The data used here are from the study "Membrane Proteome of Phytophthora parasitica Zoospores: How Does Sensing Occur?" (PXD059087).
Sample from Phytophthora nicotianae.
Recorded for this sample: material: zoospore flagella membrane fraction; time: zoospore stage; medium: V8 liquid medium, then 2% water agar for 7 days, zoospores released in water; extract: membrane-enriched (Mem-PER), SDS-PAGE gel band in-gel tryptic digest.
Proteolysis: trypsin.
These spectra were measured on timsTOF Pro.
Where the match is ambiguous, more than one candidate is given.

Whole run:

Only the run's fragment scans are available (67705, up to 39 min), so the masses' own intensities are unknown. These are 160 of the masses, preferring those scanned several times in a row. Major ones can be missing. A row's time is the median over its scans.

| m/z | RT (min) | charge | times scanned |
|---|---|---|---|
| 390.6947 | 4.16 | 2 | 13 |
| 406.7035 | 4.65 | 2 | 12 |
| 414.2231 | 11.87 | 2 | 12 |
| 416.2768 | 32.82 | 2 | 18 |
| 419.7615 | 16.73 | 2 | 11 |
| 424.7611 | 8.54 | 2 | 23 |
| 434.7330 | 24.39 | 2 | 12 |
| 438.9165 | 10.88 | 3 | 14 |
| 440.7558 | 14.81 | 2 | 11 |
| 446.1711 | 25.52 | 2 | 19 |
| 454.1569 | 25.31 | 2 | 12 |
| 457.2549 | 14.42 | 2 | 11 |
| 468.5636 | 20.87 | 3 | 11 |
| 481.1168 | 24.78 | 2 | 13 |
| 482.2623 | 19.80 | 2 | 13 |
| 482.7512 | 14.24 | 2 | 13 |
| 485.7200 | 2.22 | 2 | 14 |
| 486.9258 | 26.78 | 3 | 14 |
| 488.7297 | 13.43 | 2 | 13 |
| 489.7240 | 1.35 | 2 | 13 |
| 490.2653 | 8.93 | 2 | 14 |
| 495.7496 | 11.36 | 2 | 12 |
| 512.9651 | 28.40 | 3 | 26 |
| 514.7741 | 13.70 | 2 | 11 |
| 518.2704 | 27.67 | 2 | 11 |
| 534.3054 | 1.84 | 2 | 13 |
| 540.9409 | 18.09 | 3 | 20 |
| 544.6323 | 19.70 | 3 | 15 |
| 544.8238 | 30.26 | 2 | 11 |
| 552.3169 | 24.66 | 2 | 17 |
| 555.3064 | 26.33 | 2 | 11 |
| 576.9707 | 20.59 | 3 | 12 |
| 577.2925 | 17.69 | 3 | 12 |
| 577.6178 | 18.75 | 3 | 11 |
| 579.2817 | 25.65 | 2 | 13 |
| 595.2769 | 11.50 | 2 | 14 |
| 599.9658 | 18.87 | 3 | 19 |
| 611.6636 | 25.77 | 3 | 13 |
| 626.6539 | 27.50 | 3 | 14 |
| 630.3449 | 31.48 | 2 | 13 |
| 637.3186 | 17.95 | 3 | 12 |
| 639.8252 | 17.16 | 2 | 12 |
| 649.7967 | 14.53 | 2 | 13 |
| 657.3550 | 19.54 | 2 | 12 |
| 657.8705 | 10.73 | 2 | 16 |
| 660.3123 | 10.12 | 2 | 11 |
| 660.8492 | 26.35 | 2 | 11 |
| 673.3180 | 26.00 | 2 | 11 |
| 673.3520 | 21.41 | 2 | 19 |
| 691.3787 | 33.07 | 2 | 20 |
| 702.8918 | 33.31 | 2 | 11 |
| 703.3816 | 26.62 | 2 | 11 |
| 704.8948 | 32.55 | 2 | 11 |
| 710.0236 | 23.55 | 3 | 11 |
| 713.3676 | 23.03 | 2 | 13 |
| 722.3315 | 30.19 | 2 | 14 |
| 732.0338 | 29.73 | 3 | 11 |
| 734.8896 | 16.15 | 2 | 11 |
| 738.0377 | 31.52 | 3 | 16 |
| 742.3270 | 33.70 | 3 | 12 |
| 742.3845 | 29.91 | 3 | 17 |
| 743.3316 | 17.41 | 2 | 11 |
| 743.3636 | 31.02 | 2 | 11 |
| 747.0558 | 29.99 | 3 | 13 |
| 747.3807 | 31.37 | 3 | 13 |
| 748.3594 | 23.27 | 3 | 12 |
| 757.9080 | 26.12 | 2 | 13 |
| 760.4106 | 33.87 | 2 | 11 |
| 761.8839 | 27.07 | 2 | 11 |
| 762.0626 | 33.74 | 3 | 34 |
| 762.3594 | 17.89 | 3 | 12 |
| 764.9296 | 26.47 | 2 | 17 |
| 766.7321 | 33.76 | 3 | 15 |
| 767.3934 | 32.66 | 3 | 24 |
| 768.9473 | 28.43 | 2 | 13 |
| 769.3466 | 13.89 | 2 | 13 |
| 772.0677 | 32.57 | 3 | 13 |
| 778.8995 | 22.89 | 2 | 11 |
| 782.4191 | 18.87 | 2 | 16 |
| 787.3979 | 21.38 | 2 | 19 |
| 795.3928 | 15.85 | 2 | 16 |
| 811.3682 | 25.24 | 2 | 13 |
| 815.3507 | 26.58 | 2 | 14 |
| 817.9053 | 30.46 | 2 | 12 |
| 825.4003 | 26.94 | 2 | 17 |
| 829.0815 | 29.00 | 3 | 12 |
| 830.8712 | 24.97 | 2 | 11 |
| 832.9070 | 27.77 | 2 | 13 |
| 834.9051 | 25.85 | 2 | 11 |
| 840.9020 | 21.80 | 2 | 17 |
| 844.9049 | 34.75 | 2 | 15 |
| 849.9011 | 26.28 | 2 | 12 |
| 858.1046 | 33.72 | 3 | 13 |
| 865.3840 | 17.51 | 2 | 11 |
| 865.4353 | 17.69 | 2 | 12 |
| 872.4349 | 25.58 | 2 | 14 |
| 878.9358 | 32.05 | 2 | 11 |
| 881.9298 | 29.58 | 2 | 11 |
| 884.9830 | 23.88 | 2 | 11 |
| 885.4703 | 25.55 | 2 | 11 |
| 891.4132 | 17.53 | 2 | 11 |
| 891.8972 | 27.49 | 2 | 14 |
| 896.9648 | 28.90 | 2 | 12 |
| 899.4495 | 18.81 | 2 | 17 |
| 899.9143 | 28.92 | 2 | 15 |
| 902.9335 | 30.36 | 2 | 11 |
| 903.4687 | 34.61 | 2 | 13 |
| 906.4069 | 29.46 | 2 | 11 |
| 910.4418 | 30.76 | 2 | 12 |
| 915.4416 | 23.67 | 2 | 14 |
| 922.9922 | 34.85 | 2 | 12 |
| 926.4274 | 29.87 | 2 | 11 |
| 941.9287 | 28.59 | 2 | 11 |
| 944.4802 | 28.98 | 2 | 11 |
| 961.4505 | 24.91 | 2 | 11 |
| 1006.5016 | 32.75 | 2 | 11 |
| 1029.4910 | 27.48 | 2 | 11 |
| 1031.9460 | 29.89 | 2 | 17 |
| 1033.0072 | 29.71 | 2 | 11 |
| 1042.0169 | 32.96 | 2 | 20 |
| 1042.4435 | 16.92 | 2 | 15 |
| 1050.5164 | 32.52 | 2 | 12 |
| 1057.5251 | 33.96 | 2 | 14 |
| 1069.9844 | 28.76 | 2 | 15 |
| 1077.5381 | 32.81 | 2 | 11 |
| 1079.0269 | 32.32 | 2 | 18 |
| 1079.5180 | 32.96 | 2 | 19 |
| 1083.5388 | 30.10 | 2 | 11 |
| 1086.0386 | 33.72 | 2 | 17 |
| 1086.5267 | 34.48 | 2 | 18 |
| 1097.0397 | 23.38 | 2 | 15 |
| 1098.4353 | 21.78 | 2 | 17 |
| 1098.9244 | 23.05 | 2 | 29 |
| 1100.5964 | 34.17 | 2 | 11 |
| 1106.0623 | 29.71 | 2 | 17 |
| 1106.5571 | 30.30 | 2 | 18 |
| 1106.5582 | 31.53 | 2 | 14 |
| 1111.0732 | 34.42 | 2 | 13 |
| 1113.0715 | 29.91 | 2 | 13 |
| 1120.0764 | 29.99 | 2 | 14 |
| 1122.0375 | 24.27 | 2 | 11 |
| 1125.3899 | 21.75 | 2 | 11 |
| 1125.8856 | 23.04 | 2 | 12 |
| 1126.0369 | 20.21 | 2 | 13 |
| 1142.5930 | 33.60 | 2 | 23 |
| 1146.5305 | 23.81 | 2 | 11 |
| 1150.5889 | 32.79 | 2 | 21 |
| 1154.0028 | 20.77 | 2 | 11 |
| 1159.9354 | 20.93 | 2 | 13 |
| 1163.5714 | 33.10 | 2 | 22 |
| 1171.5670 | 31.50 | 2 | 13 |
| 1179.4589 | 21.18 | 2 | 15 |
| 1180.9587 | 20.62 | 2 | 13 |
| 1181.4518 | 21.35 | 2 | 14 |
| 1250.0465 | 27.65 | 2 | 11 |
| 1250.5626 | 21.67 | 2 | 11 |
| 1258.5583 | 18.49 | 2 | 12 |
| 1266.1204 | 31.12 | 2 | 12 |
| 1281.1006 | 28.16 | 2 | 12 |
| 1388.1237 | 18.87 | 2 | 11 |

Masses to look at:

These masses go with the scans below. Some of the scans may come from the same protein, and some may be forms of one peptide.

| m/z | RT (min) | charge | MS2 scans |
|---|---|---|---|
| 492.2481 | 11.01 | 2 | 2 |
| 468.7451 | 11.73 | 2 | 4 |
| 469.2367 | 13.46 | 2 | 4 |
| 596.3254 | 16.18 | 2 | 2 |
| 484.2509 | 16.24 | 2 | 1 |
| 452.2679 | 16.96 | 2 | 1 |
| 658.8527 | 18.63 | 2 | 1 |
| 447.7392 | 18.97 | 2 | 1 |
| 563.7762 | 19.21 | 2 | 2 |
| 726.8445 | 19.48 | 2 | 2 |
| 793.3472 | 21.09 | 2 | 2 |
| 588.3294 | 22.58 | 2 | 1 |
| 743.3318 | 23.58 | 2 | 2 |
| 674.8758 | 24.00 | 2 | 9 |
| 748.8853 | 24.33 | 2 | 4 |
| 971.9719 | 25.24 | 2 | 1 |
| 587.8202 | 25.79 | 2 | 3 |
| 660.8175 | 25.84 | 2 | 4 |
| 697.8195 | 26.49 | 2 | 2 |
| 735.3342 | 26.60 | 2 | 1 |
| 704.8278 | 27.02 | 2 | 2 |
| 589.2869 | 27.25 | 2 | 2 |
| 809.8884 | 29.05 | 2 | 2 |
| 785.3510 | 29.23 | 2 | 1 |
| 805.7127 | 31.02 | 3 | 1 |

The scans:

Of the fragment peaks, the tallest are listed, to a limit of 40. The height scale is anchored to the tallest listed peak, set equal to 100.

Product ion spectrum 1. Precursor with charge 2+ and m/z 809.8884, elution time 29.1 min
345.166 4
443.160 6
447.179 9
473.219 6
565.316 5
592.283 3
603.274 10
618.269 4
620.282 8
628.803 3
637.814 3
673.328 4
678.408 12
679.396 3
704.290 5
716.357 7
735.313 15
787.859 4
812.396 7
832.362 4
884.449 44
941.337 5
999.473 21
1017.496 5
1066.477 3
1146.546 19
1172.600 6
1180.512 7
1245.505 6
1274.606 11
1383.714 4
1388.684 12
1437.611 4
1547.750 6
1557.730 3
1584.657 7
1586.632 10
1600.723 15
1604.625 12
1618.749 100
Matched peaks:
- 447.179: y4
- 603.274: y5
- 716.357: y6
- 884.449: y8
- 999.473: y9
- 1146.546: y10
- 1274.606: y11
- 637.814: y11++
- 345.166: b3
- 473.219: b4
- 620.282: b5
- 735.313: b6
- 832.362: b7
- 1172.600: b10
- 628.803: y11-H2O++
- 1618.749: prec
Proposed sequence: AC(+57.02)LQFDPALRPDSE
Match confidence: firm
From: Serine/threonine-protein kinase drkC (AM587_10014057, A0A0W8C7H9)

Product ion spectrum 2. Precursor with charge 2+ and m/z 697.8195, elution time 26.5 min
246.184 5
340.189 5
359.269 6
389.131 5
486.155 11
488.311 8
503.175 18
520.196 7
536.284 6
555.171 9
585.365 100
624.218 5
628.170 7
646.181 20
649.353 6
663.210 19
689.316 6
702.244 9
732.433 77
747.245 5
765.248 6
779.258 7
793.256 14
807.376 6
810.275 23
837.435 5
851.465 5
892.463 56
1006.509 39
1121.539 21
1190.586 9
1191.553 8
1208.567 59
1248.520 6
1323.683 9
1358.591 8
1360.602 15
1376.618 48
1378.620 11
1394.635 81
Matched peaks:
- 246.184: y2
- 359.269: y3
- 488.311: y4
- 585.365: y5
- 732.433: y6
- 892.463: y7
- 1006.509: y8
- 1121.539: y9
- 1208.567: y10
- 389.131: b4
- 503.175: b5
- 663.210: b6
- 810.275: b7
- 1248.520: b11
- 1191.553: y10-NH3
- 486.155: b5-NH3
- 646.181: b6-NH3
- 793.256: b7-NH3
- 689.316: prec-NH3++
- 1394.635: prec
- 340.189: internal-PEL
Proposed sequence: ADSDNC(+57.02)FPELVK
Match confidence: firm
From: Serine/threonine-protein kinase drkC (AM587_10014057, A0A0W8C7H9)

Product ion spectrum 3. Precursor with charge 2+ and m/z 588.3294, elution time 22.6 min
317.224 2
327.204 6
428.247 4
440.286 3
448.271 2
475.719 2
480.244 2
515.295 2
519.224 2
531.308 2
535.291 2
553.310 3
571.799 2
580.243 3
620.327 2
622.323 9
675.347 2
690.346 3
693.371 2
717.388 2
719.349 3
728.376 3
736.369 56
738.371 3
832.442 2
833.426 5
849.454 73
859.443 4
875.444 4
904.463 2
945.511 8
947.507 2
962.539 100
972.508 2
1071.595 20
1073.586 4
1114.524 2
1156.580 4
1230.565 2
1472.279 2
Matched peaks:
- 317.224: y3
- 535.291: y5
- 622.323: y6
- 736.369: y7
- 849.454: y8
- 962.539: y9
- 531.308: y10++
- 327.204: b3
- 440.286: b4
- 859.443: b8
- 719.349: y7-NH3
- 945.511: y9-NH3
Proposed sequence: NVLLNSSMVAK
Match confidence: firm
From: Serine/threonine-protein kinase drkC (AM587_10014057, A0A0W8C7H9)

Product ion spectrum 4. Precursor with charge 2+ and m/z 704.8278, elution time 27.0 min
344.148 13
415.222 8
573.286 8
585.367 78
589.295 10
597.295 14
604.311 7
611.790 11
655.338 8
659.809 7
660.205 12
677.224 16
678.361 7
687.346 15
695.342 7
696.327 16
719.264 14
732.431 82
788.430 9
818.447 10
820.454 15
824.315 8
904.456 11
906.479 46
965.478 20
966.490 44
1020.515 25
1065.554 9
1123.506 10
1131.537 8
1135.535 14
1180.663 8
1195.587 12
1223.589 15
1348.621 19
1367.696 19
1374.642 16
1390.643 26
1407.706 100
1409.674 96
Relative to scan 2, the neutral mass is about 14.02 Da heavier. Recurring here: scan 2's y5 and y6. Moved by the same mass: that scan's b6 to 677.224, y7 to 906.479, y8 to 1020.515, y9 to 1135.535.
Matched peaks:
- 585.367: y5
- 732.431: y6
- 906.479: y7
- 1020.515: y8
- 1135.535: y9
- 611.790: y10++
- 677.224: b6
- 660.205: b6-NH3
Proposed sequence: ADSDNC(+71.04)FPELVK
Match confidence: good
From: Serine/threonine-protein kinase drkC (AM587_10014057, A0A0W8C7H9)

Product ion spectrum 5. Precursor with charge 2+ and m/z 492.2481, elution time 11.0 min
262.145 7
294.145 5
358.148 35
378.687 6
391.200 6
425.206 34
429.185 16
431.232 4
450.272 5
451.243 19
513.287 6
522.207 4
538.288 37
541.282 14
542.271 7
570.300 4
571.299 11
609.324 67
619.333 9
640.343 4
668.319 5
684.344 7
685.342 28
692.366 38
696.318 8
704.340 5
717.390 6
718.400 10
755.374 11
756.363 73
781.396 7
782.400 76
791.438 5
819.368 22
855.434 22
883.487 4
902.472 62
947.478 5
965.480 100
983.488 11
Matched peaks:
- 262.145: y2
- 425.206: y3
- 538.288: y4
- 609.324: y5
- 756.363: y6
- 378.687: y6++
- 855.434: y7
- 692.366: y6-CH4SO
- 791.438: y7-CH4SO
- 358.148: b3-NH3
- 429.185: b4-NH3
- 541.282: b5-H2O
- 542.271: b5-NH3
- 704.340: b6-H2O
- 819.368: b7-H2O
- 983.488: prec
- 431.232: internal-VM(+15.99)AL
Proposed sequence: QVM(+15.99)ALYDK
Match confidence: firm
From: 3-methyl-2-oxobutanoate hydroxymethyltransferase (AM587_10015201, W2HKY0)

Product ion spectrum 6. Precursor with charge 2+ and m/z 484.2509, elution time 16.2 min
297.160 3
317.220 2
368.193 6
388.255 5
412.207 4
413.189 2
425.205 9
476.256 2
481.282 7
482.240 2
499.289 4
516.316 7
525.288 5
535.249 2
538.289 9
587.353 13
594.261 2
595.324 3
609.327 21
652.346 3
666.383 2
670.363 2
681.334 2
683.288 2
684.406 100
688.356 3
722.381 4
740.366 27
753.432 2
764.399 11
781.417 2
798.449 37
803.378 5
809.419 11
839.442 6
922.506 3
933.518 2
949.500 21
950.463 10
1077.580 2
Compared with scan 5, this peptide measures about 15.99 Da lighter. Recurring here: that scan's y3, y4 and y5. Shifted by that mass: that scan's y6 to 740.366, y7 to 839.442.
Matched peaks:
- 425.205: y3
- 538.289: y4
- 609.327: y5
- 740.366: y6
- 839.442: y7
- 412.207: b4-H2O
- 413.189: b4-NH3
- 525.288: b5-H2O
- 688.356: b6-H2O
- 803.378: b7-H2O
Proposed sequence: QVMALYDK
Match confidence: firm
From: 3-methyl-2-oxobutanoate hydroxymethyltransferase (AM587_10015201, W2HKY0)
Probable co-eluting peptide: GLNPAQAIGK [z=2] - y3 317.220, y4 388.255, y5 516.316, y6 587.353, b7 652.346, y7 684.406, y8 798.449

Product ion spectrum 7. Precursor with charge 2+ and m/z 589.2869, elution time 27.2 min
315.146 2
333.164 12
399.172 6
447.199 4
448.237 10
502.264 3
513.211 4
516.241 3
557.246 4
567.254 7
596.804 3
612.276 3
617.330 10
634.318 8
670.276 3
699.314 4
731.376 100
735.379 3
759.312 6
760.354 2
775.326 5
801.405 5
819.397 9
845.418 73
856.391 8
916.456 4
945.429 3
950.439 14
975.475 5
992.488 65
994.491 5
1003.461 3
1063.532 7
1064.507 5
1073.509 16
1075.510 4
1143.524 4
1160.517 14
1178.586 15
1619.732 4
Matched peaks:
- 448.237: y4
- 634.318: y5
- 731.376: y6
- 845.418: y7
- 992.488: y8
- 1063.532: y9
- 447.199: b4
- 975.475: y8-NH3
- 315.146: b3-H2O
- 513.211: internal-NPWD
Proposed sequence: NAFNPWDVSK
Match confidence: firm
From: Prenyltransferase alpha subunit repeat-containing protein 1 protein (AM587_10015342, A0A0W8CA22)

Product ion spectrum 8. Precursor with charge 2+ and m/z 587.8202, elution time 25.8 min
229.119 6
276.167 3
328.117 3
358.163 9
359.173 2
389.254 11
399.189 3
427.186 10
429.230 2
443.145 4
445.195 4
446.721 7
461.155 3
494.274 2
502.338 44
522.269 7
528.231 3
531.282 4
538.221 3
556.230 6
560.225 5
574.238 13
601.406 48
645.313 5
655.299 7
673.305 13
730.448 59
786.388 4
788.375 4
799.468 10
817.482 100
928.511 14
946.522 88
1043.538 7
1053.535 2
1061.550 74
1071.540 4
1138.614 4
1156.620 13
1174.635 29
Matched peaks:
- 276.167: y2
- 389.254: y3
- 502.338: y4
- 601.406: y5
- 730.448: y6
- 817.482: y7
- 946.522: y8
- 1061.550: y9
- 531.282: y9++
- 229.119: b2
- 358.163: b3
- 445.195: b4
- 574.238: b5
- 673.305: b6
- 786.388: b7
- 799.468: y7-H2O
- 928.511: y8-H2O
- 1043.538: y9-H2O
- 522.269: y9-H2O++
- 427.186: b4-H2O
- 556.230: b5-H2O
- 655.299: b6-H2O
- 645.313: a6
- 1174.635: prec
- 461.155: internal-DESE
Proposed sequence: LDESEVLLTR
Match confidence: firm
From: Serine/threonine-protein kinase drkC (AM587_10014057, A0A0W8C7H9)

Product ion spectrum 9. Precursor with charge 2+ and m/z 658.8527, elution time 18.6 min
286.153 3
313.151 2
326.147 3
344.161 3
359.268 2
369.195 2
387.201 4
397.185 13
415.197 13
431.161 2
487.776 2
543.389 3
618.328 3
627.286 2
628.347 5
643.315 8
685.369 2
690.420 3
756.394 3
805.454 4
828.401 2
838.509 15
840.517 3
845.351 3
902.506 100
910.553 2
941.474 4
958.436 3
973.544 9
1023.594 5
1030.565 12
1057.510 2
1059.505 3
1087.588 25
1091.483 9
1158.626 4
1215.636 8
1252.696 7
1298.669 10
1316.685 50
Matched peaks:
- 359.268: y3
- 543.389: y5
- 690.420: y6
- 805.454: y7
- 902.506: y8
- 973.544: y9
- 1030.565: y10
- 1087.588: y11
- 1158.626: y12
- 1215.636: y13
- 344.161: b5
- 415.197: b6
- 845.351: b10
- 958.436: b11
- 1057.510: b12
- 838.509: y8-CH4SO
- 1023.594: y11-CH4SO
- 326.147: b5-H2O
- 397.185: b6-H2O
- 387.201: a6
- 431.161: internal-APDM(+15.99)
- 643.315: internal-PDM(+15.99)AIV
Proposed sequence: TGAGGAPDM(+15.99)AIVIK
Match confidence: firm
From: Serine/threonine-protein kinase drkC (AM587_10014057, A0A0W8C7H9)

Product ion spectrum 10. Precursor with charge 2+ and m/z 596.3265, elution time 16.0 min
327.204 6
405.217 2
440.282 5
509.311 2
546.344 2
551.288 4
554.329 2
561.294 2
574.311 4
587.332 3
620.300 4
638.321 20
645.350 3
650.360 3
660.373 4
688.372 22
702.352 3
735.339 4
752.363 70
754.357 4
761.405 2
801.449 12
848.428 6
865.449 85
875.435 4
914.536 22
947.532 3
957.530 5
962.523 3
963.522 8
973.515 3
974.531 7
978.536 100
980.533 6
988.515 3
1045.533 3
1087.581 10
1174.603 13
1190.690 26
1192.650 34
Relative to scan 3, this peptide measures about 15.99 Da heavier. The peaks in common include scan 3's b3. Shifted by that mass: that scan's b8 to 875.435, y5 to 551.288, y6 to 638.321, y7 to 752.363, y8 to 865.449.
Matched peaks:
- 551.288: y5
- 638.321: y6
- 752.363: y7
- 865.449: y8
- 978.536: y9
- 327.204: b3
- 554.329: b5
- 875.435: b8
- 1045.533: b10
- 735.339: y7-NH3
- 801.449: y8-CH4SO
- 848.428: y8-NH3
- 914.536: y9-CH4SO
Proposed sequence: NVLLNSSM(+15.99)VAK
Match confidence: firm
From: Serine/threonine-protein kinase drkC (AM587_10014057, A0A0W8C7H9)

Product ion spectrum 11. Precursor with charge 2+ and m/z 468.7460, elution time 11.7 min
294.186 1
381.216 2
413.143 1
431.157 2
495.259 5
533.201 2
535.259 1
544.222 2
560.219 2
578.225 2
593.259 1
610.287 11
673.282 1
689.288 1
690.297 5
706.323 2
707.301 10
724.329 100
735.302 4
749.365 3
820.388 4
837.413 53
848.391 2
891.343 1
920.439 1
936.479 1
Matched peaks:
- 294.186: y2
- 381.216: y3
- 495.259: y4
- 610.287: y5
- 724.329: y6
- 837.413: y7
- 593.259: y5-NH3
- 706.323: y6-H2O
- 707.301: y6-NH3
- 820.388: y7-NH3
- 936.479: prec
- 431.157: internal-NDNS
Proposed sequence: VLNDNSFK
Match confidence: firm
From: 3-methyl-2-oxobutanoate hydroxymethyltransferase (AM587_10015201, W2HKY0)

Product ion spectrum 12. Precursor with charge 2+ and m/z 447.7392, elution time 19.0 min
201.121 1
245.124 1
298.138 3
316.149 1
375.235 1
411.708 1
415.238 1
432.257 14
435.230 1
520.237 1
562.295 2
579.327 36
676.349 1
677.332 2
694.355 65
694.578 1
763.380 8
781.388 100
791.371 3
Matched peaks:
- 375.235: y3
- 432.257: y4
- 579.327: y5
- 694.355: y6
- 781.388: y7
- 201.121: b2
- 316.149: b3
- 520.237: b5
- 245.124: y2-NH3
- 415.238: y4-NH3
- 562.295: y5-NH3
- 676.349: y6-H2O
- 677.332: y6-NH3
- 763.380: y7-H2O
- 298.138: b3-H2O
Proposed sequence: LSDFGLSR
Match confidence: fair
Competing matches: LSDFGISR - speculative
From: Serine/threonine-protein kinase drkC (AM587_10014057, A0A0W8C7H9)

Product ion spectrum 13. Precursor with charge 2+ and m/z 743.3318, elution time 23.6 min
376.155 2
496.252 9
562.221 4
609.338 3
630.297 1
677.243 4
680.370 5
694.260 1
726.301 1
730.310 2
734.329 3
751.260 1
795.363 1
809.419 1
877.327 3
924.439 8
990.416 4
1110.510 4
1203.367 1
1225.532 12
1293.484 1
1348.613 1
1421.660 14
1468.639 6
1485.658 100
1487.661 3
Matched peaks:
- 496.252: y4
- 609.338: y5
- 680.370: y6
- 809.419: y7
- 924.439: y8
- 1110.510: y10
- 1225.532: y11
- 376.155: b3
- 562.221: b5
- 677.243: b6
- 877.327: b8
- 990.416: b9
- 734.329: prec-H2O++
- 1485.658: prec
Proposed sequence: M(+15.99)IDGEDEAISFSR
Match confidence: firm
From: Serine/threonine-protein kinase drkC (AM587_10014057, A0A0W8C7H9)

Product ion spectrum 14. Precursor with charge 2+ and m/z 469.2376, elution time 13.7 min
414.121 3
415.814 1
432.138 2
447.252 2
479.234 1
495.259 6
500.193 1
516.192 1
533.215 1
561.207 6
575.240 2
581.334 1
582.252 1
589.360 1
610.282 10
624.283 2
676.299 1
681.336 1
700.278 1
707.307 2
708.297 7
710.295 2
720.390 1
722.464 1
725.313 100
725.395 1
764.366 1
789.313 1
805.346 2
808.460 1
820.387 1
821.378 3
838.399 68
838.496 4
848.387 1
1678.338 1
Relative to scan 11, the neutral mass is about 0.98 Da heavier. Recurring here: scan 11's y4 and y5. Shifted by that mass: that scan's y6 to 725.313, y7 to 838.399.
Matched peaks:
- 495.259: y4
- 610.282: y5
- 725.313: y6
- 838.399: y7
- 707.307: y6-H2O
- 708.297: y6-NH3
- 820.387: y7-H2O
- 821.378: y7-NH3
- 432.138: internal-N(+0.98)DNS
Proposed sequence: VLN(+0.98)DNSFK
Match confidence: firm
From: 3-methyl-2-oxobutanoate hydroxymethyltransferase (AM587_10015201, W2HKY0)

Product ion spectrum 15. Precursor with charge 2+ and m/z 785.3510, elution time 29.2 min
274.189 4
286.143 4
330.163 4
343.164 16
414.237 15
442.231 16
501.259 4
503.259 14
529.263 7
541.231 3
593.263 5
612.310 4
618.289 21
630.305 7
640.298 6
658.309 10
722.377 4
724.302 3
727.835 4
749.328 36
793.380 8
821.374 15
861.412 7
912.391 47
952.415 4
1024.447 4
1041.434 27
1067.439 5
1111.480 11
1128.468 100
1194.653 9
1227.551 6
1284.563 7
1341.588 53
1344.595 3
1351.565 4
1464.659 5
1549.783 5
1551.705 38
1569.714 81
Matched peaks:
- 274.189: y2
- 503.259: y5
- 618.289: y6
- 749.328: y7
- 912.391: y8
- 1041.434: y9
- 1128.468: y10
- 1227.551: y11
- 1284.563: y12
- 1341.588: y13
- 727.835: y14++
- 286.143: b3
- 343.164: b4
- 442.231: b5
- 529.263: b6
- 658.309: b7
- 821.374: b8
- 952.415: b9
- 1067.439: b10
- 640.298: b7-H2O
- 414.237: a5
- 793.380: a8
Proposed sequence: DLGGVSEYMDGGDVR
Match confidence: firm
From: Serine/threonine-protein kinase drkC (AM587_10014057, A0A0W8C7H9)

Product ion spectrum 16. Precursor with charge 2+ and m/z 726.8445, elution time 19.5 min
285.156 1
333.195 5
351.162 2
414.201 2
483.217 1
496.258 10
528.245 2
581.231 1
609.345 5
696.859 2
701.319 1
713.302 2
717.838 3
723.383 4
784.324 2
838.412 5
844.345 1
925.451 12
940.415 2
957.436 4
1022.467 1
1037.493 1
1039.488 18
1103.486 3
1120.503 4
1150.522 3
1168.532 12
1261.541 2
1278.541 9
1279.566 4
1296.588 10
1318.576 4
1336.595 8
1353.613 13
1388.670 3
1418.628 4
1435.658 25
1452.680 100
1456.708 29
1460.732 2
Matched peaks:
- 333.195: y2
- 496.258: y3
- 609.345: y4
- 723.383: y5
- 838.412: y6
- 925.451: y7
- 1039.488: y8
- 1168.532: y9
- 1296.588: y10
- 1353.613: y11
- 285.156: b3
- 414.201: b4
- 528.245: b5
- 844.345: b8
- 957.436: b9
- 1120.503: b10
- 1022.467: y8-NH3
- 1150.522: y9-H2O
- 1279.566: y10-NH3
- 1336.595: y11-NH3
- 940.415: b9-NH3
- 1103.486: b10-NH3
- 717.838: prec-H2O++
- 1452.680: prec
Proposed sequence: VGQENSDNLYWK
Match confidence: firm
From: Prenyltransferase alpha subunit repeat-containing protein 1 protein (AM587_10015342, A0A0W8CA22)

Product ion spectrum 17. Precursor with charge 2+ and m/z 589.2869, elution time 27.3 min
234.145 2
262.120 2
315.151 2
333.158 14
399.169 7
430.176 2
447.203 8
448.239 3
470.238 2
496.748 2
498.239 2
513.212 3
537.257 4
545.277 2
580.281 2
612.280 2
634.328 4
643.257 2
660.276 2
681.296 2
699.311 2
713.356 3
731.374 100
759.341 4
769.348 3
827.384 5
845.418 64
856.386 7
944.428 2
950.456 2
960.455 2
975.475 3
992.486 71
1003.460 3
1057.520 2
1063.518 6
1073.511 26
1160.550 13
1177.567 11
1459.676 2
The same precursor as scan 7 and at about the same time. Shared peaks include that scan's b4, y4, y5, y6, y7, y8 and y9.
Matched peaks:
- 234.145: y2
- 448.239: y4
- 634.328: y5
- 731.374: y6
- 845.418: y7
- 992.486: y8
- 496.748: y8++
- 1063.518: y9
- 333.158: b3
- 447.203: b4
- 944.428: b8
- 713.356: y6-H2O
- 975.475: y8-NH3
- 315.151: b3-H2O
- 430.176: b4-NH3
- 580.281: prec-H2O++
- 1177.567: prec
- 262.120: internal-FN
- 399.169: internal-PWD
- 498.239: internal-PWDV
- 513.212: internal-NPWD
Proposed sequence: NAFNPWDVSK
Match confidence: firm
From: Prenyltransferase alpha subunit repeat-containing protein 1 protein (AM587_10015342, A0A0W8CA22)

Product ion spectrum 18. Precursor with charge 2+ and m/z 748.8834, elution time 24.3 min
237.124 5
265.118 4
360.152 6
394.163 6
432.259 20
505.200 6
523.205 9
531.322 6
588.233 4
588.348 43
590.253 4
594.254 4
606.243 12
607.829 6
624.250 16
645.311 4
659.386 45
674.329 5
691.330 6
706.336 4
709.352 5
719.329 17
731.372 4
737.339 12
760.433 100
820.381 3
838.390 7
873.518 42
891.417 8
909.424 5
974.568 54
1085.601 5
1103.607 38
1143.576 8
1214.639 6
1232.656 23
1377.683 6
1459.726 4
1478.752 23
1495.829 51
Matched peaks:
- 432.259: y4
- 531.322: y5
- 588.348: y6
- 659.386: y7
- 760.433: y8
- 873.518: y9
- 974.568: y10
- 1103.607: y11
- 1232.656: y12
- 265.118: b2
- 394.163: b3
- 523.205: b4
- 624.250: b5
- 737.339: b6
- 838.390: b7
- 909.424: b8
- 1085.601: y11-H2O
- 1214.639: y12-H2O
- 607.829: y12-H2O++
- 505.200: b4-H2O
- 606.243: b5-H2O
- 719.329: b6-H2O
- 820.381: b7-H2O
- 891.417: b8-H2O
- 237.124: a2
Proposed sequence: TYEETLTAGVGTVR
Match confidence: firm
From: Serine/threonine-protein kinase drkC (AM587_10014057, A0A0W8C7H9)

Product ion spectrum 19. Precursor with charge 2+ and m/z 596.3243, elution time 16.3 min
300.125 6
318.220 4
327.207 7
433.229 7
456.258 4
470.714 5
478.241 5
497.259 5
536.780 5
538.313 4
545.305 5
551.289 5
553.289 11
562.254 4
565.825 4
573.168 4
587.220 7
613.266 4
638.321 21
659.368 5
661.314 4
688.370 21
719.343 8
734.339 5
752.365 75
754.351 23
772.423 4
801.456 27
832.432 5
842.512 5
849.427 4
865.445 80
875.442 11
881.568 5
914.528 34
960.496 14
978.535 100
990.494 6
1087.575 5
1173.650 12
Same precursor as scan 10 and at about the same time. Shared peaks include that scan's b3, b8, y5, y6, y7, y8 and y9.
Matched peaks:
- 551.289: y5
- 638.321: y6
- 752.365: y7
- 865.445: y8
- 433.229: y8++
- 978.535: y9
- 327.207: b3
- 875.442: b8
- 688.370: y7-CH4SO
- 801.456: y8-CH4SO
Proposed sequence: NVLLNSSM(+15.99)VAK
Match confidence: firm
From: Serine/threonine-protein kinase drkC (AM587_10014057, A0A0W8C7H9)

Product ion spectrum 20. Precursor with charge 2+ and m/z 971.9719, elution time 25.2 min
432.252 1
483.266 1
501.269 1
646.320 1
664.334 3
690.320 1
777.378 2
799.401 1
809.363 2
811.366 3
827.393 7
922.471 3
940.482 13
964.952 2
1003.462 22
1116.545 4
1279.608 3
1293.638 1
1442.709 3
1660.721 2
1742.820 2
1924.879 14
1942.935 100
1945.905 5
Matched peaks:
- 432.252: y4
- 1003.462: y9
- 1116.545: y10
- 1279.608: y11
- 1742.820: y16
- 501.269: b6
- 664.334: b7
- 827.393: b8
- 940.482: b9
- 646.320: b7-H2O
- 922.471: b9-H2O
- 799.401: a8
- 1942.935: prec
Proposed sequence: LSAGTAYYIPESEEPSTK
Match confidence: good
From: Prenyltransferase alpha subunit repeat-containing protein 1 protein (AM587_10015342, A0A0W8CA22)

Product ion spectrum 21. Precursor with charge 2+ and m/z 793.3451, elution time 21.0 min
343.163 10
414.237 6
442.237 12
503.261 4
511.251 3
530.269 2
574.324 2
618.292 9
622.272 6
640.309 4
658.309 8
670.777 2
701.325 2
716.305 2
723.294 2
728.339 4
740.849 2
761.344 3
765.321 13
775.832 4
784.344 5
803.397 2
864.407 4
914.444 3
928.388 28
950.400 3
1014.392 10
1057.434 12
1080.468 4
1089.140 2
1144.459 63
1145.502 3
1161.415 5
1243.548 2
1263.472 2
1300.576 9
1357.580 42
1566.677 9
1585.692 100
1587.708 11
Relative to scan 15, this peptide measures about 15.99 Da heavier. Recurring here: that scan's b4, b5, b7, y5 and y6. Shifted by that mass: that scan's y7 to 765.321, y8 to 928.388, y9 to 1057.434, y10 to 1144.459, y11 to 1243.548.
Matched peaks:
- 503.261: y5
- 618.292: y6
- 765.321: y7
- 928.388: y8
- 1057.434: y9
- 1144.459: y10
- 1243.548: y11
- 622.272: y11++
- 1300.576: y12
- 1357.580: y13
- 343.163: b4
- 442.237: b5
- 658.309: b7
- 701.325: y7-CH4SO
- 1080.468: y10-CH4SO
- 670.777: y13-NH3++
- 511.251: b6-H2O
- 640.309: b7-H2O
- 950.400: b9-H2O
- 414.237: a5
- 784.344: prec-H2O++
- 1585.692: prec
Proposed sequence: DLGGVSEYM(+15.99)DGGDVR
Match confidence: firm
From: Serine/threonine-protein kinase drkC (AM587_10014057, A0A0W8C7H9)

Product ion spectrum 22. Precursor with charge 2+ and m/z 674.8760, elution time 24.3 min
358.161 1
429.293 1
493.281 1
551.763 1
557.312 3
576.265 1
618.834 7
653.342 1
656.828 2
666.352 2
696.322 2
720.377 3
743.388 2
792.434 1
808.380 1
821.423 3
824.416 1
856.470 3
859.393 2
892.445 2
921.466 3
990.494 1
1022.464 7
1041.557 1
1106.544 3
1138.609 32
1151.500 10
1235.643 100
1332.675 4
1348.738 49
Matched peaks:
- 557.312: y6
- 743.388: y7
- 856.470: y8
- 1041.557: y10
- 1138.609: y11
- 1235.643: y12
- 493.281: b5
- 792.434: b7
- 666.352: prec-NH3++
- 1348.738: prec
- 653.342: internal-PGQLWA
Proposed sequence: IPPGQLWAGNPAK
Match confidence: firm
From: 3-methyl-2-oxobutanoate hydroxymethyltransferase (AM587_10015201, W2HKY0)

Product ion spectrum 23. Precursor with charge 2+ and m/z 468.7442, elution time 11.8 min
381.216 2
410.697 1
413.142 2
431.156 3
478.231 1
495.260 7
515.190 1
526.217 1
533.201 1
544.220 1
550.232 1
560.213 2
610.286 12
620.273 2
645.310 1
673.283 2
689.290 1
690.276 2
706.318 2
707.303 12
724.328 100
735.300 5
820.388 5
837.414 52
Same precursor as scan 11 and at about the same time. The peaks in common include that scan's y3, y4, y5, y6 and y7.
Matched peaks:
- 381.216: y3
- 495.260: y4
- 610.286: y5
- 724.328: y6
- 837.414: y7
- 478.231: y4-NH3
- 706.318: y6-H2O
- 707.303: y6-NH3
- 820.388: y7-NH3
- 410.697: y7-NH3++
- 431.156: internal-NDNS
Proposed sequence: VLNDNSFK
Match confidence: firm
From: 3-methyl-2-oxobutanoate hydroxymethyltransferase (AM587_10015201, W2HKY0)

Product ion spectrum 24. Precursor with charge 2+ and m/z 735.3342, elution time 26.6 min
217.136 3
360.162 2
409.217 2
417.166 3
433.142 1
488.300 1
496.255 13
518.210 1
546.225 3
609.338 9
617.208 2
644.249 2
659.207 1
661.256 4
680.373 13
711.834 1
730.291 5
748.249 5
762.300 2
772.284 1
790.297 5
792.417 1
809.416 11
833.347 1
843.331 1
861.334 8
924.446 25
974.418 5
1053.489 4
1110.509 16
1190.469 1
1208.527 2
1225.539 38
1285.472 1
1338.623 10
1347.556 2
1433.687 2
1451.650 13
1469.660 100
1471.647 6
Relative to scan 13, the neutral mass is about 16.00 Da lighter. The peaks in common include scan 13's y4, y5, y6, y7, y8, y10 and y11. Shifted by that mass: scan 13's b3 to 360.162, b5 to 546.225, b6 to 661.256, b8 to 861.334, b9 to 974.418.
Matched peaks:
- 409.217: y3
- 496.255: y4
- 609.338: y5
- 680.373: y6
- 809.416: y7
- 924.446: y8
- 1053.489: y9
- 1110.509: y10
- 1225.539: y11
- 1338.623: y12
- 360.162: b3
- 546.225: b5
- 661.256: b6
- 790.297: b7
- 861.334: b8
- 974.418: b9
- 1208.527: b11
- 772.284: b7-H2O
- 843.331: b8-H2O
- 217.136: a2
- 762.300: a7
- 1469.660: prec
Proposed sequence: MIDGEDEAISFSR
Match confidence: firm
From: Serine/threonine-protein kinase drkC (AM587_10014057, A0A0W8C7H9)

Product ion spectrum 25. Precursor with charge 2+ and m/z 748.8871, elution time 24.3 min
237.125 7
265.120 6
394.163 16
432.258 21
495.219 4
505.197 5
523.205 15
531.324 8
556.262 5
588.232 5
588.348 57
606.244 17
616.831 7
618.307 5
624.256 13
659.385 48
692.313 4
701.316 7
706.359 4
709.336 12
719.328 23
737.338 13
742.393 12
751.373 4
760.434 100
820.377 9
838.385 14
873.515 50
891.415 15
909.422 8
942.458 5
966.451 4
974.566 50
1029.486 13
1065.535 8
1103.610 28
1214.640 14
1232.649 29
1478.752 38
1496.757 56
Same precursor as scan 18 and at about the same time. Shared peaks include that scan's y5, y6, y7, y8, y9, y10, y11 and y12.
Matched peaks:
- 432.258: y4
- 531.324: y5
- 588.348: y6
- 659.385: y7
- 760.434: y8
- 873.515: y9
- 974.566: y10
- 1103.610: y11
- 1232.649: y12
- 616.831: y12++
- 265.120: b2
- 394.163: b3
- 523.205: b4
- 624.256: b5
- 737.338: b6
- 838.385: b7
- 909.422: b8
- 966.451: b9
- 1214.640: y12-H2O
- 505.197: b4-H2O
- 606.244: b5-H2O
- 719.328: b6-H2O
- 820.377: b7-H2O
- 891.415: b8-H2O
- 237.125: a2
- 1496.757: prec
Proposed sequence: TYEETLTAGVGTVR
Match confidence: firm
From: Serine/threonine-protein kinase drkC (AM587_10014057, A0A0W8C7H9)

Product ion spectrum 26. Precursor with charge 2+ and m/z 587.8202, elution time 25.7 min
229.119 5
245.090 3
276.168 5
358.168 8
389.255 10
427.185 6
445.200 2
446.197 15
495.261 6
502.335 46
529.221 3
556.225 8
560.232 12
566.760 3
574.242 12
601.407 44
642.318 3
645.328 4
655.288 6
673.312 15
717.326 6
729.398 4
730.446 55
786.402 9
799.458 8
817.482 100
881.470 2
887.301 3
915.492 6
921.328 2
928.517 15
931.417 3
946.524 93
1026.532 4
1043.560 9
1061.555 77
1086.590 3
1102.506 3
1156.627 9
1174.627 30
The same precursor as scan 8 and at about the same time. The peaks in common include that scan's y2, y3, y4, y5, y6, y7, y8 and y9.
Matched peaks:
- 276.168: y2
- 389.255: y3
- 502.335: y4
- 601.407: y5
- 730.446: y6
- 817.482: y7
- 946.524: y8
- 1061.555: y9
- 229.119: b2
- 358.168: b3
- 445.200: b4
- 574.242: b5
- 673.312: b6
- 786.402: b7
- 799.458: y7-H2O
- 928.517: y8-H2O
- 1043.560: y9-H2O
- 427.185: b4-H2O
- 556.225: b5-H2O
- 655.288: b6-H2O
- 881.470: b8-H2O
Proposed sequence: LDESEVLLTR
Match confidence: firm
From: Serine/threonine-protein kinase drkC (AM587_10014057, A0A0W8C7H9)

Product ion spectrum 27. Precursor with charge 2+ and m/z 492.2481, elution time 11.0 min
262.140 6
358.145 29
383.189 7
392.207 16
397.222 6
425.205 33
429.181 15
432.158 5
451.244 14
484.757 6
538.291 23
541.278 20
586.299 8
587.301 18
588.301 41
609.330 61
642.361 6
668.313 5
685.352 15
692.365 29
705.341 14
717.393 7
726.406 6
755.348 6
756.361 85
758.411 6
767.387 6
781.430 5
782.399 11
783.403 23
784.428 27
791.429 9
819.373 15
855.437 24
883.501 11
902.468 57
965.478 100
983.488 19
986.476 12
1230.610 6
Same precursor as scan 5 and at about the same time. Shared peaks include that scan's y2, y3, y4, y5, y6 and y7.
Matched peaks:
- 262.140: y2
- 425.205: y3
- 538.291: y4
- 609.330: y5
- 756.361: y6
- 855.437: y7
- 692.365: y6-CH4SO
- 791.429: y7-CH4SO
- 358.145: b3-NH3
- 429.181: b4-NH3
- 541.278: b5-H2O
- 705.341: b6-NH3
- 819.373: b7-H2O
- 983.488: prec
Proposed sequence: QVM(+15.99)ALYDK
Match confidence: firm
From: 3-methyl-2-oxobutanoate hydroxymethyltransferase (AM587_10015201, W2HKY0)

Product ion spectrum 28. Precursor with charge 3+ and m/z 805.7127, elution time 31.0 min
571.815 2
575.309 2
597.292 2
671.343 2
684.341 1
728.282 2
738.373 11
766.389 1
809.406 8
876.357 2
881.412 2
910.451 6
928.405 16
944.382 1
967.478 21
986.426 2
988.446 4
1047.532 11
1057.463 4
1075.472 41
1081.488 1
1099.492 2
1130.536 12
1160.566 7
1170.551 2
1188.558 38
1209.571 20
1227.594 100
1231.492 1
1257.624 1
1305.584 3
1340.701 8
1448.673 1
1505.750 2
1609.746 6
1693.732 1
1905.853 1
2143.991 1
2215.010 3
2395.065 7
Matched peaks:
- 575.309: y5
- 738.373: y6
- 809.406: y7
- 910.451: y8
- 967.478: y9
- 1130.536: y10
- 1227.594: y11
- 2143.991: y19
- 2215.010: y20
- 928.405: b9
- 1075.472: b10
- 1188.558: b11
- 1448.673: b13
- 1057.463: b10-H2O
- 1170.551: b11-H2O
- 1160.566: a11
Proposed sequence: SIASTHSDEFLPYGTAYLDAEK
Match confidence: good
From: 3-methyl-2-oxobutanoate hydroxymethyltransferase (AM587_10015201, W2HKY0)

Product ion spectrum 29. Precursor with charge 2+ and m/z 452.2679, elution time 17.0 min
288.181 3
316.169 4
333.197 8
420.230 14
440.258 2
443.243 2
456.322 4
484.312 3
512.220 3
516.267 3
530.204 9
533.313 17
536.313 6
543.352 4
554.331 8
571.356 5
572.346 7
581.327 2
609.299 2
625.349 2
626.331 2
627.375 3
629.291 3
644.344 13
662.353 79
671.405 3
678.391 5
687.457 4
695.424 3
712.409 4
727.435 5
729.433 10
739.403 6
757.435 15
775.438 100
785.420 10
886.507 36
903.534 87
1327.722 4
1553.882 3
Matched peaks:
- 333.197: y2
- 420.230: y3
- 533.313: y4
- 662.353: y5
- 775.438: y6
- 484.312: b4
- 571.356: b5
- 757.435: b6
- 316.169: y2-NH3
- 644.344: y5-H2O
- 554.331: b5-NH3
- 739.403: b6-H2O
- 456.322: a4
- 729.433: a6
- 903.534: prec
Proposed sequence: KIELSWK
Match confidence: firm
From: Serine/threonine-protein kinase drkC (AM587_10014057, A0A0W8C7H9)

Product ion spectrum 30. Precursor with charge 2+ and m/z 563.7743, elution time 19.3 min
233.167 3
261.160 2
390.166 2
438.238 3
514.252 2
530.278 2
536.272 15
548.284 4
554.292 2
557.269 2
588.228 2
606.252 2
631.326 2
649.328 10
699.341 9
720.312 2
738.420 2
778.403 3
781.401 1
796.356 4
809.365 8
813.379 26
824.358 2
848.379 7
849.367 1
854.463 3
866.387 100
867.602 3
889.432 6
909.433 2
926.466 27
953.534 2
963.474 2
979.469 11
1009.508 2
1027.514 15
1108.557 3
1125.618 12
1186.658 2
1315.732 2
Matched peaks:
- 548.284: y4
- 649.328: y5
- 809.365: y6
- 979.469: y8
- 261.160: b2
- 866.387: b7
- 530.278: y4-H2O
- 631.326: y5-H2O
- 848.379: b7-H2O
- 233.167: a2
Proposed sequence: FIGC(+57.02)TWTNK
Match confidence: firm
From: Serine/threonine-protein kinase drkC (AM587_10014057, A0A0W8C7H9)
Probable co-eluting peptide: VTINYPYEK [z=2] - y4 536.272, y5 699.341, y6 813.379, y7 926.466, y8 1027.514

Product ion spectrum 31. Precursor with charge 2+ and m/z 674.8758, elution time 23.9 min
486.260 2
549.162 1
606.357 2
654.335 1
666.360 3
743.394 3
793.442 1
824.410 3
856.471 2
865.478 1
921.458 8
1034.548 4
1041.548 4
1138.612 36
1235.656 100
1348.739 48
The same precursor as scan 22 and at about the same time. Recurring here: that scan's y7, y8, y10, y11 and y12.
Matched peaks:
- 486.260: y5
- 743.394: y7
- 856.471: y8
- 1041.548: y10
- 1138.612: y11
- 1235.656: y12
- 606.357: b6
- 1034.548: b10
- 666.360: prec-NH3++
- 1348.739: prec
Proposed sequence: IPPGQLWAGNPAK
Match confidence: firm
From: 3-methyl-2-oxobutanoate hydroxymethyltransferase (AM587_10015201, W2HKY0)

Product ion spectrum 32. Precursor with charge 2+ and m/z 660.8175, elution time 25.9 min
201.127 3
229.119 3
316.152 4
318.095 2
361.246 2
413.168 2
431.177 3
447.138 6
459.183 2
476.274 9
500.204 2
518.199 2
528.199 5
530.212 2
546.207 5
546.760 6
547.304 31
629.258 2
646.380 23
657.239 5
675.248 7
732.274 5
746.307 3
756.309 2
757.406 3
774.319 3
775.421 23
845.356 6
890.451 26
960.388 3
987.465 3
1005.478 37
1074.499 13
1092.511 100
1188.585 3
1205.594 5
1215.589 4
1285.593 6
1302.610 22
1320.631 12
Matched peaks:
- 361.246: y3
- 476.274: y4
- 646.380: y6
- 775.421: y7
- 890.451: y8
- 1005.478: y9
- 1092.511: y10
- 546.760: y10++
- 1205.594: y11
- 229.119: b2
- 316.152: b3
- 431.177: b4
- 546.207: b5
- 675.248: b6
- 774.319: b7
- 845.356: b8
- 960.388: b9
- 757.406: y7-H2O
- 987.465: y9-H2O
- 1074.499: y10-H2O
- 413.168: b4-H2O
- 528.199: b5-H2O
- 657.239: b6-H2O
- 756.309: b7-H2O
- 201.127: a2
- 1320.631: prec
- 318.095: internal-SDD
- 447.138: internal-SDDE
Proposed sequence: DLSDDEVADITK
Match confidence: firm
From: 3-methyl-2-oxobutanoate hydroxymethyltransferase (AM587_10015201, W2HKY0)

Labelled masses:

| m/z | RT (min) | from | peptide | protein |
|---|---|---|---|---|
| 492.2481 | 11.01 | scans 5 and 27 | QVM(+15.99)ALYDK | 3-methyl-2-oxobutanoate hydroxymethyltransferase (W2HKY0) |
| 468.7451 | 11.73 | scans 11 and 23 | VLNDNSFK | 3-methyl-2-oxobutanoate hydroxymethyltransferase (W2HKY0) |
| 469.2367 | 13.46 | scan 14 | VLN(+0.98)DNSFK | 3-methyl-2-oxobutanoate hydroxymethyltransferase (W2HKY0) |
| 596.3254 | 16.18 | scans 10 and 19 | NVLLNSSM(+15.99)VAK | Serine/threonine-protein kinase drkC (A0A0W8C7H9) |
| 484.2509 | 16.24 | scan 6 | QVMALYDK | 3-methyl-2-oxobutanoate hydroxymethyltransferase (W2HKY0) |
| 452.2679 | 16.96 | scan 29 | KIELSWK | Serine/threonine-protein kinase drkC (A0A0W8C7H9) |
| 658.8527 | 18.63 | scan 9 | TGAGGAPDM(+15.99)AIVIK | Serine/threonine-protein kinase drkC (A0A0W8C7H9) |
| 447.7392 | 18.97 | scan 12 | LSDFGLSR (I or L uncertain) | Serine/threonine-protein kinase drkC (A0A0W8C7H9) |
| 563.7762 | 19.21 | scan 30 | FIGC(+57.02)TWTNK | Serine/threonine-protein kinase drkC (A0A0W8C7H9) |
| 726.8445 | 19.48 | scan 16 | VGQENSDNLYWK | Prenyltransferase alpha subunit repeat-containing protein 1 protein (A0A0W8CA22) |
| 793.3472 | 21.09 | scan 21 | DLGGVSEYM(+15.99)DGGDVR | Serine/threonine-protein kinase drkC (A0A0W8C7H9) |
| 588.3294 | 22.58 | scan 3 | NVLLNSSMVAK | Serine/threonine-protein kinase drkC (A0A0W8C7H9) |
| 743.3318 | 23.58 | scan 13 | M(+15.99)IDGEDEAISFSR | Serine/threonine-protein kinase drkC (A0A0W8C7H9) |
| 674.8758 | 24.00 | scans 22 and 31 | IPPGQLWAGNPAK | 3-methyl-2-oxobutanoate hydroxymethyltransferase (W2HKY0) |
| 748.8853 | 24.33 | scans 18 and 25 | TYEETLTAGVGTVR | Serine/threonine-protein kinase drkC (A0A0W8C7H9) |
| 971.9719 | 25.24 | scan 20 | LSAGTAYYIPESEEPSTK | Prenyltransferase alpha subunit repeat-containing protein 1 protein (A0A0W8CA22) |
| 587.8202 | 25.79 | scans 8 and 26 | LDESEVLLTR | Serine/threonine-protein kinase drkC (A0A0W8C7H9) |
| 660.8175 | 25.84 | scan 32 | DLSDDEVADITK | 3-methyl-2-oxobutanoate hydroxymethyltransferase (W2HKY0) |
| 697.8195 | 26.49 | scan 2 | ADSDNC(+57.02)FPELVK | Serine/threonine-protein kinase drkC (A0A0W8C7H9) |
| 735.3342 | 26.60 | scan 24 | MIDGEDEAISFSR | Serine/threonine-protein kinase drkC (A0A0W8C7H9) |
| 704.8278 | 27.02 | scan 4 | ADSDNC(+71.04)FPELVK | Serine/threonine-protein kinase drkC (A0A0W8C7H9) |
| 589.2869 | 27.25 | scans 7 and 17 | NAFNPWDVSK | Prenyltransferase alpha subunit repeat-containing protein 1 protein (A0A0W8CA22) |
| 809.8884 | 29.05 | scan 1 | AC(+57.02)LQFDPALRPDSE | Serine/threonine-protein kinase drkC (A0A0W8C7H9) |
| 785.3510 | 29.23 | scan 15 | DLGGVSEYMDGGDVR | Serine/threonine-protein kinase drkC (A0A0W8C7H9) |
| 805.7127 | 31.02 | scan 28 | SIASTHSDEFLPYGTAYLDAEK | 3-methyl-2-oxobutanoate hydroxymethyltransferase (W2HKY0) |

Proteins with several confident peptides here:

- Scans 1, 2, 3, 4, 8, 9, 10, 12, 13, 15, 18, 19, 21, 24, 25, 26, 29 and 30: 11 peptides of Serine/threonine-protein kinase drkC (AM587_10014057, A0A0W8C7H9). These scans cover residues 70-81, 84-93, 118-130, 146-154, 156-170, 177-183, 216-234, 237-250, 292-305 and 329-342 of its 359 residues.
- Scans 5, 6, 11, 14, 22, 23, 27, 28, 31 and 32: 5 peptides of 3-methyl-2-oxobutanoate hydroxymethyltransferase (AM587_10015201, W2HKY0). These scans cover residues 27-34, 42-49, 173-185, 189-200 and 207-228 of its 236 residues.
- Scans 7, 16, 17 and 20: 3 peptides of Prenyltransferase alpha subunit repeat-containing protein 1 protein (AM587_10015342, A0A0W8CA22). These scans cover residues 369-380 and 443-470 of its 968 residues.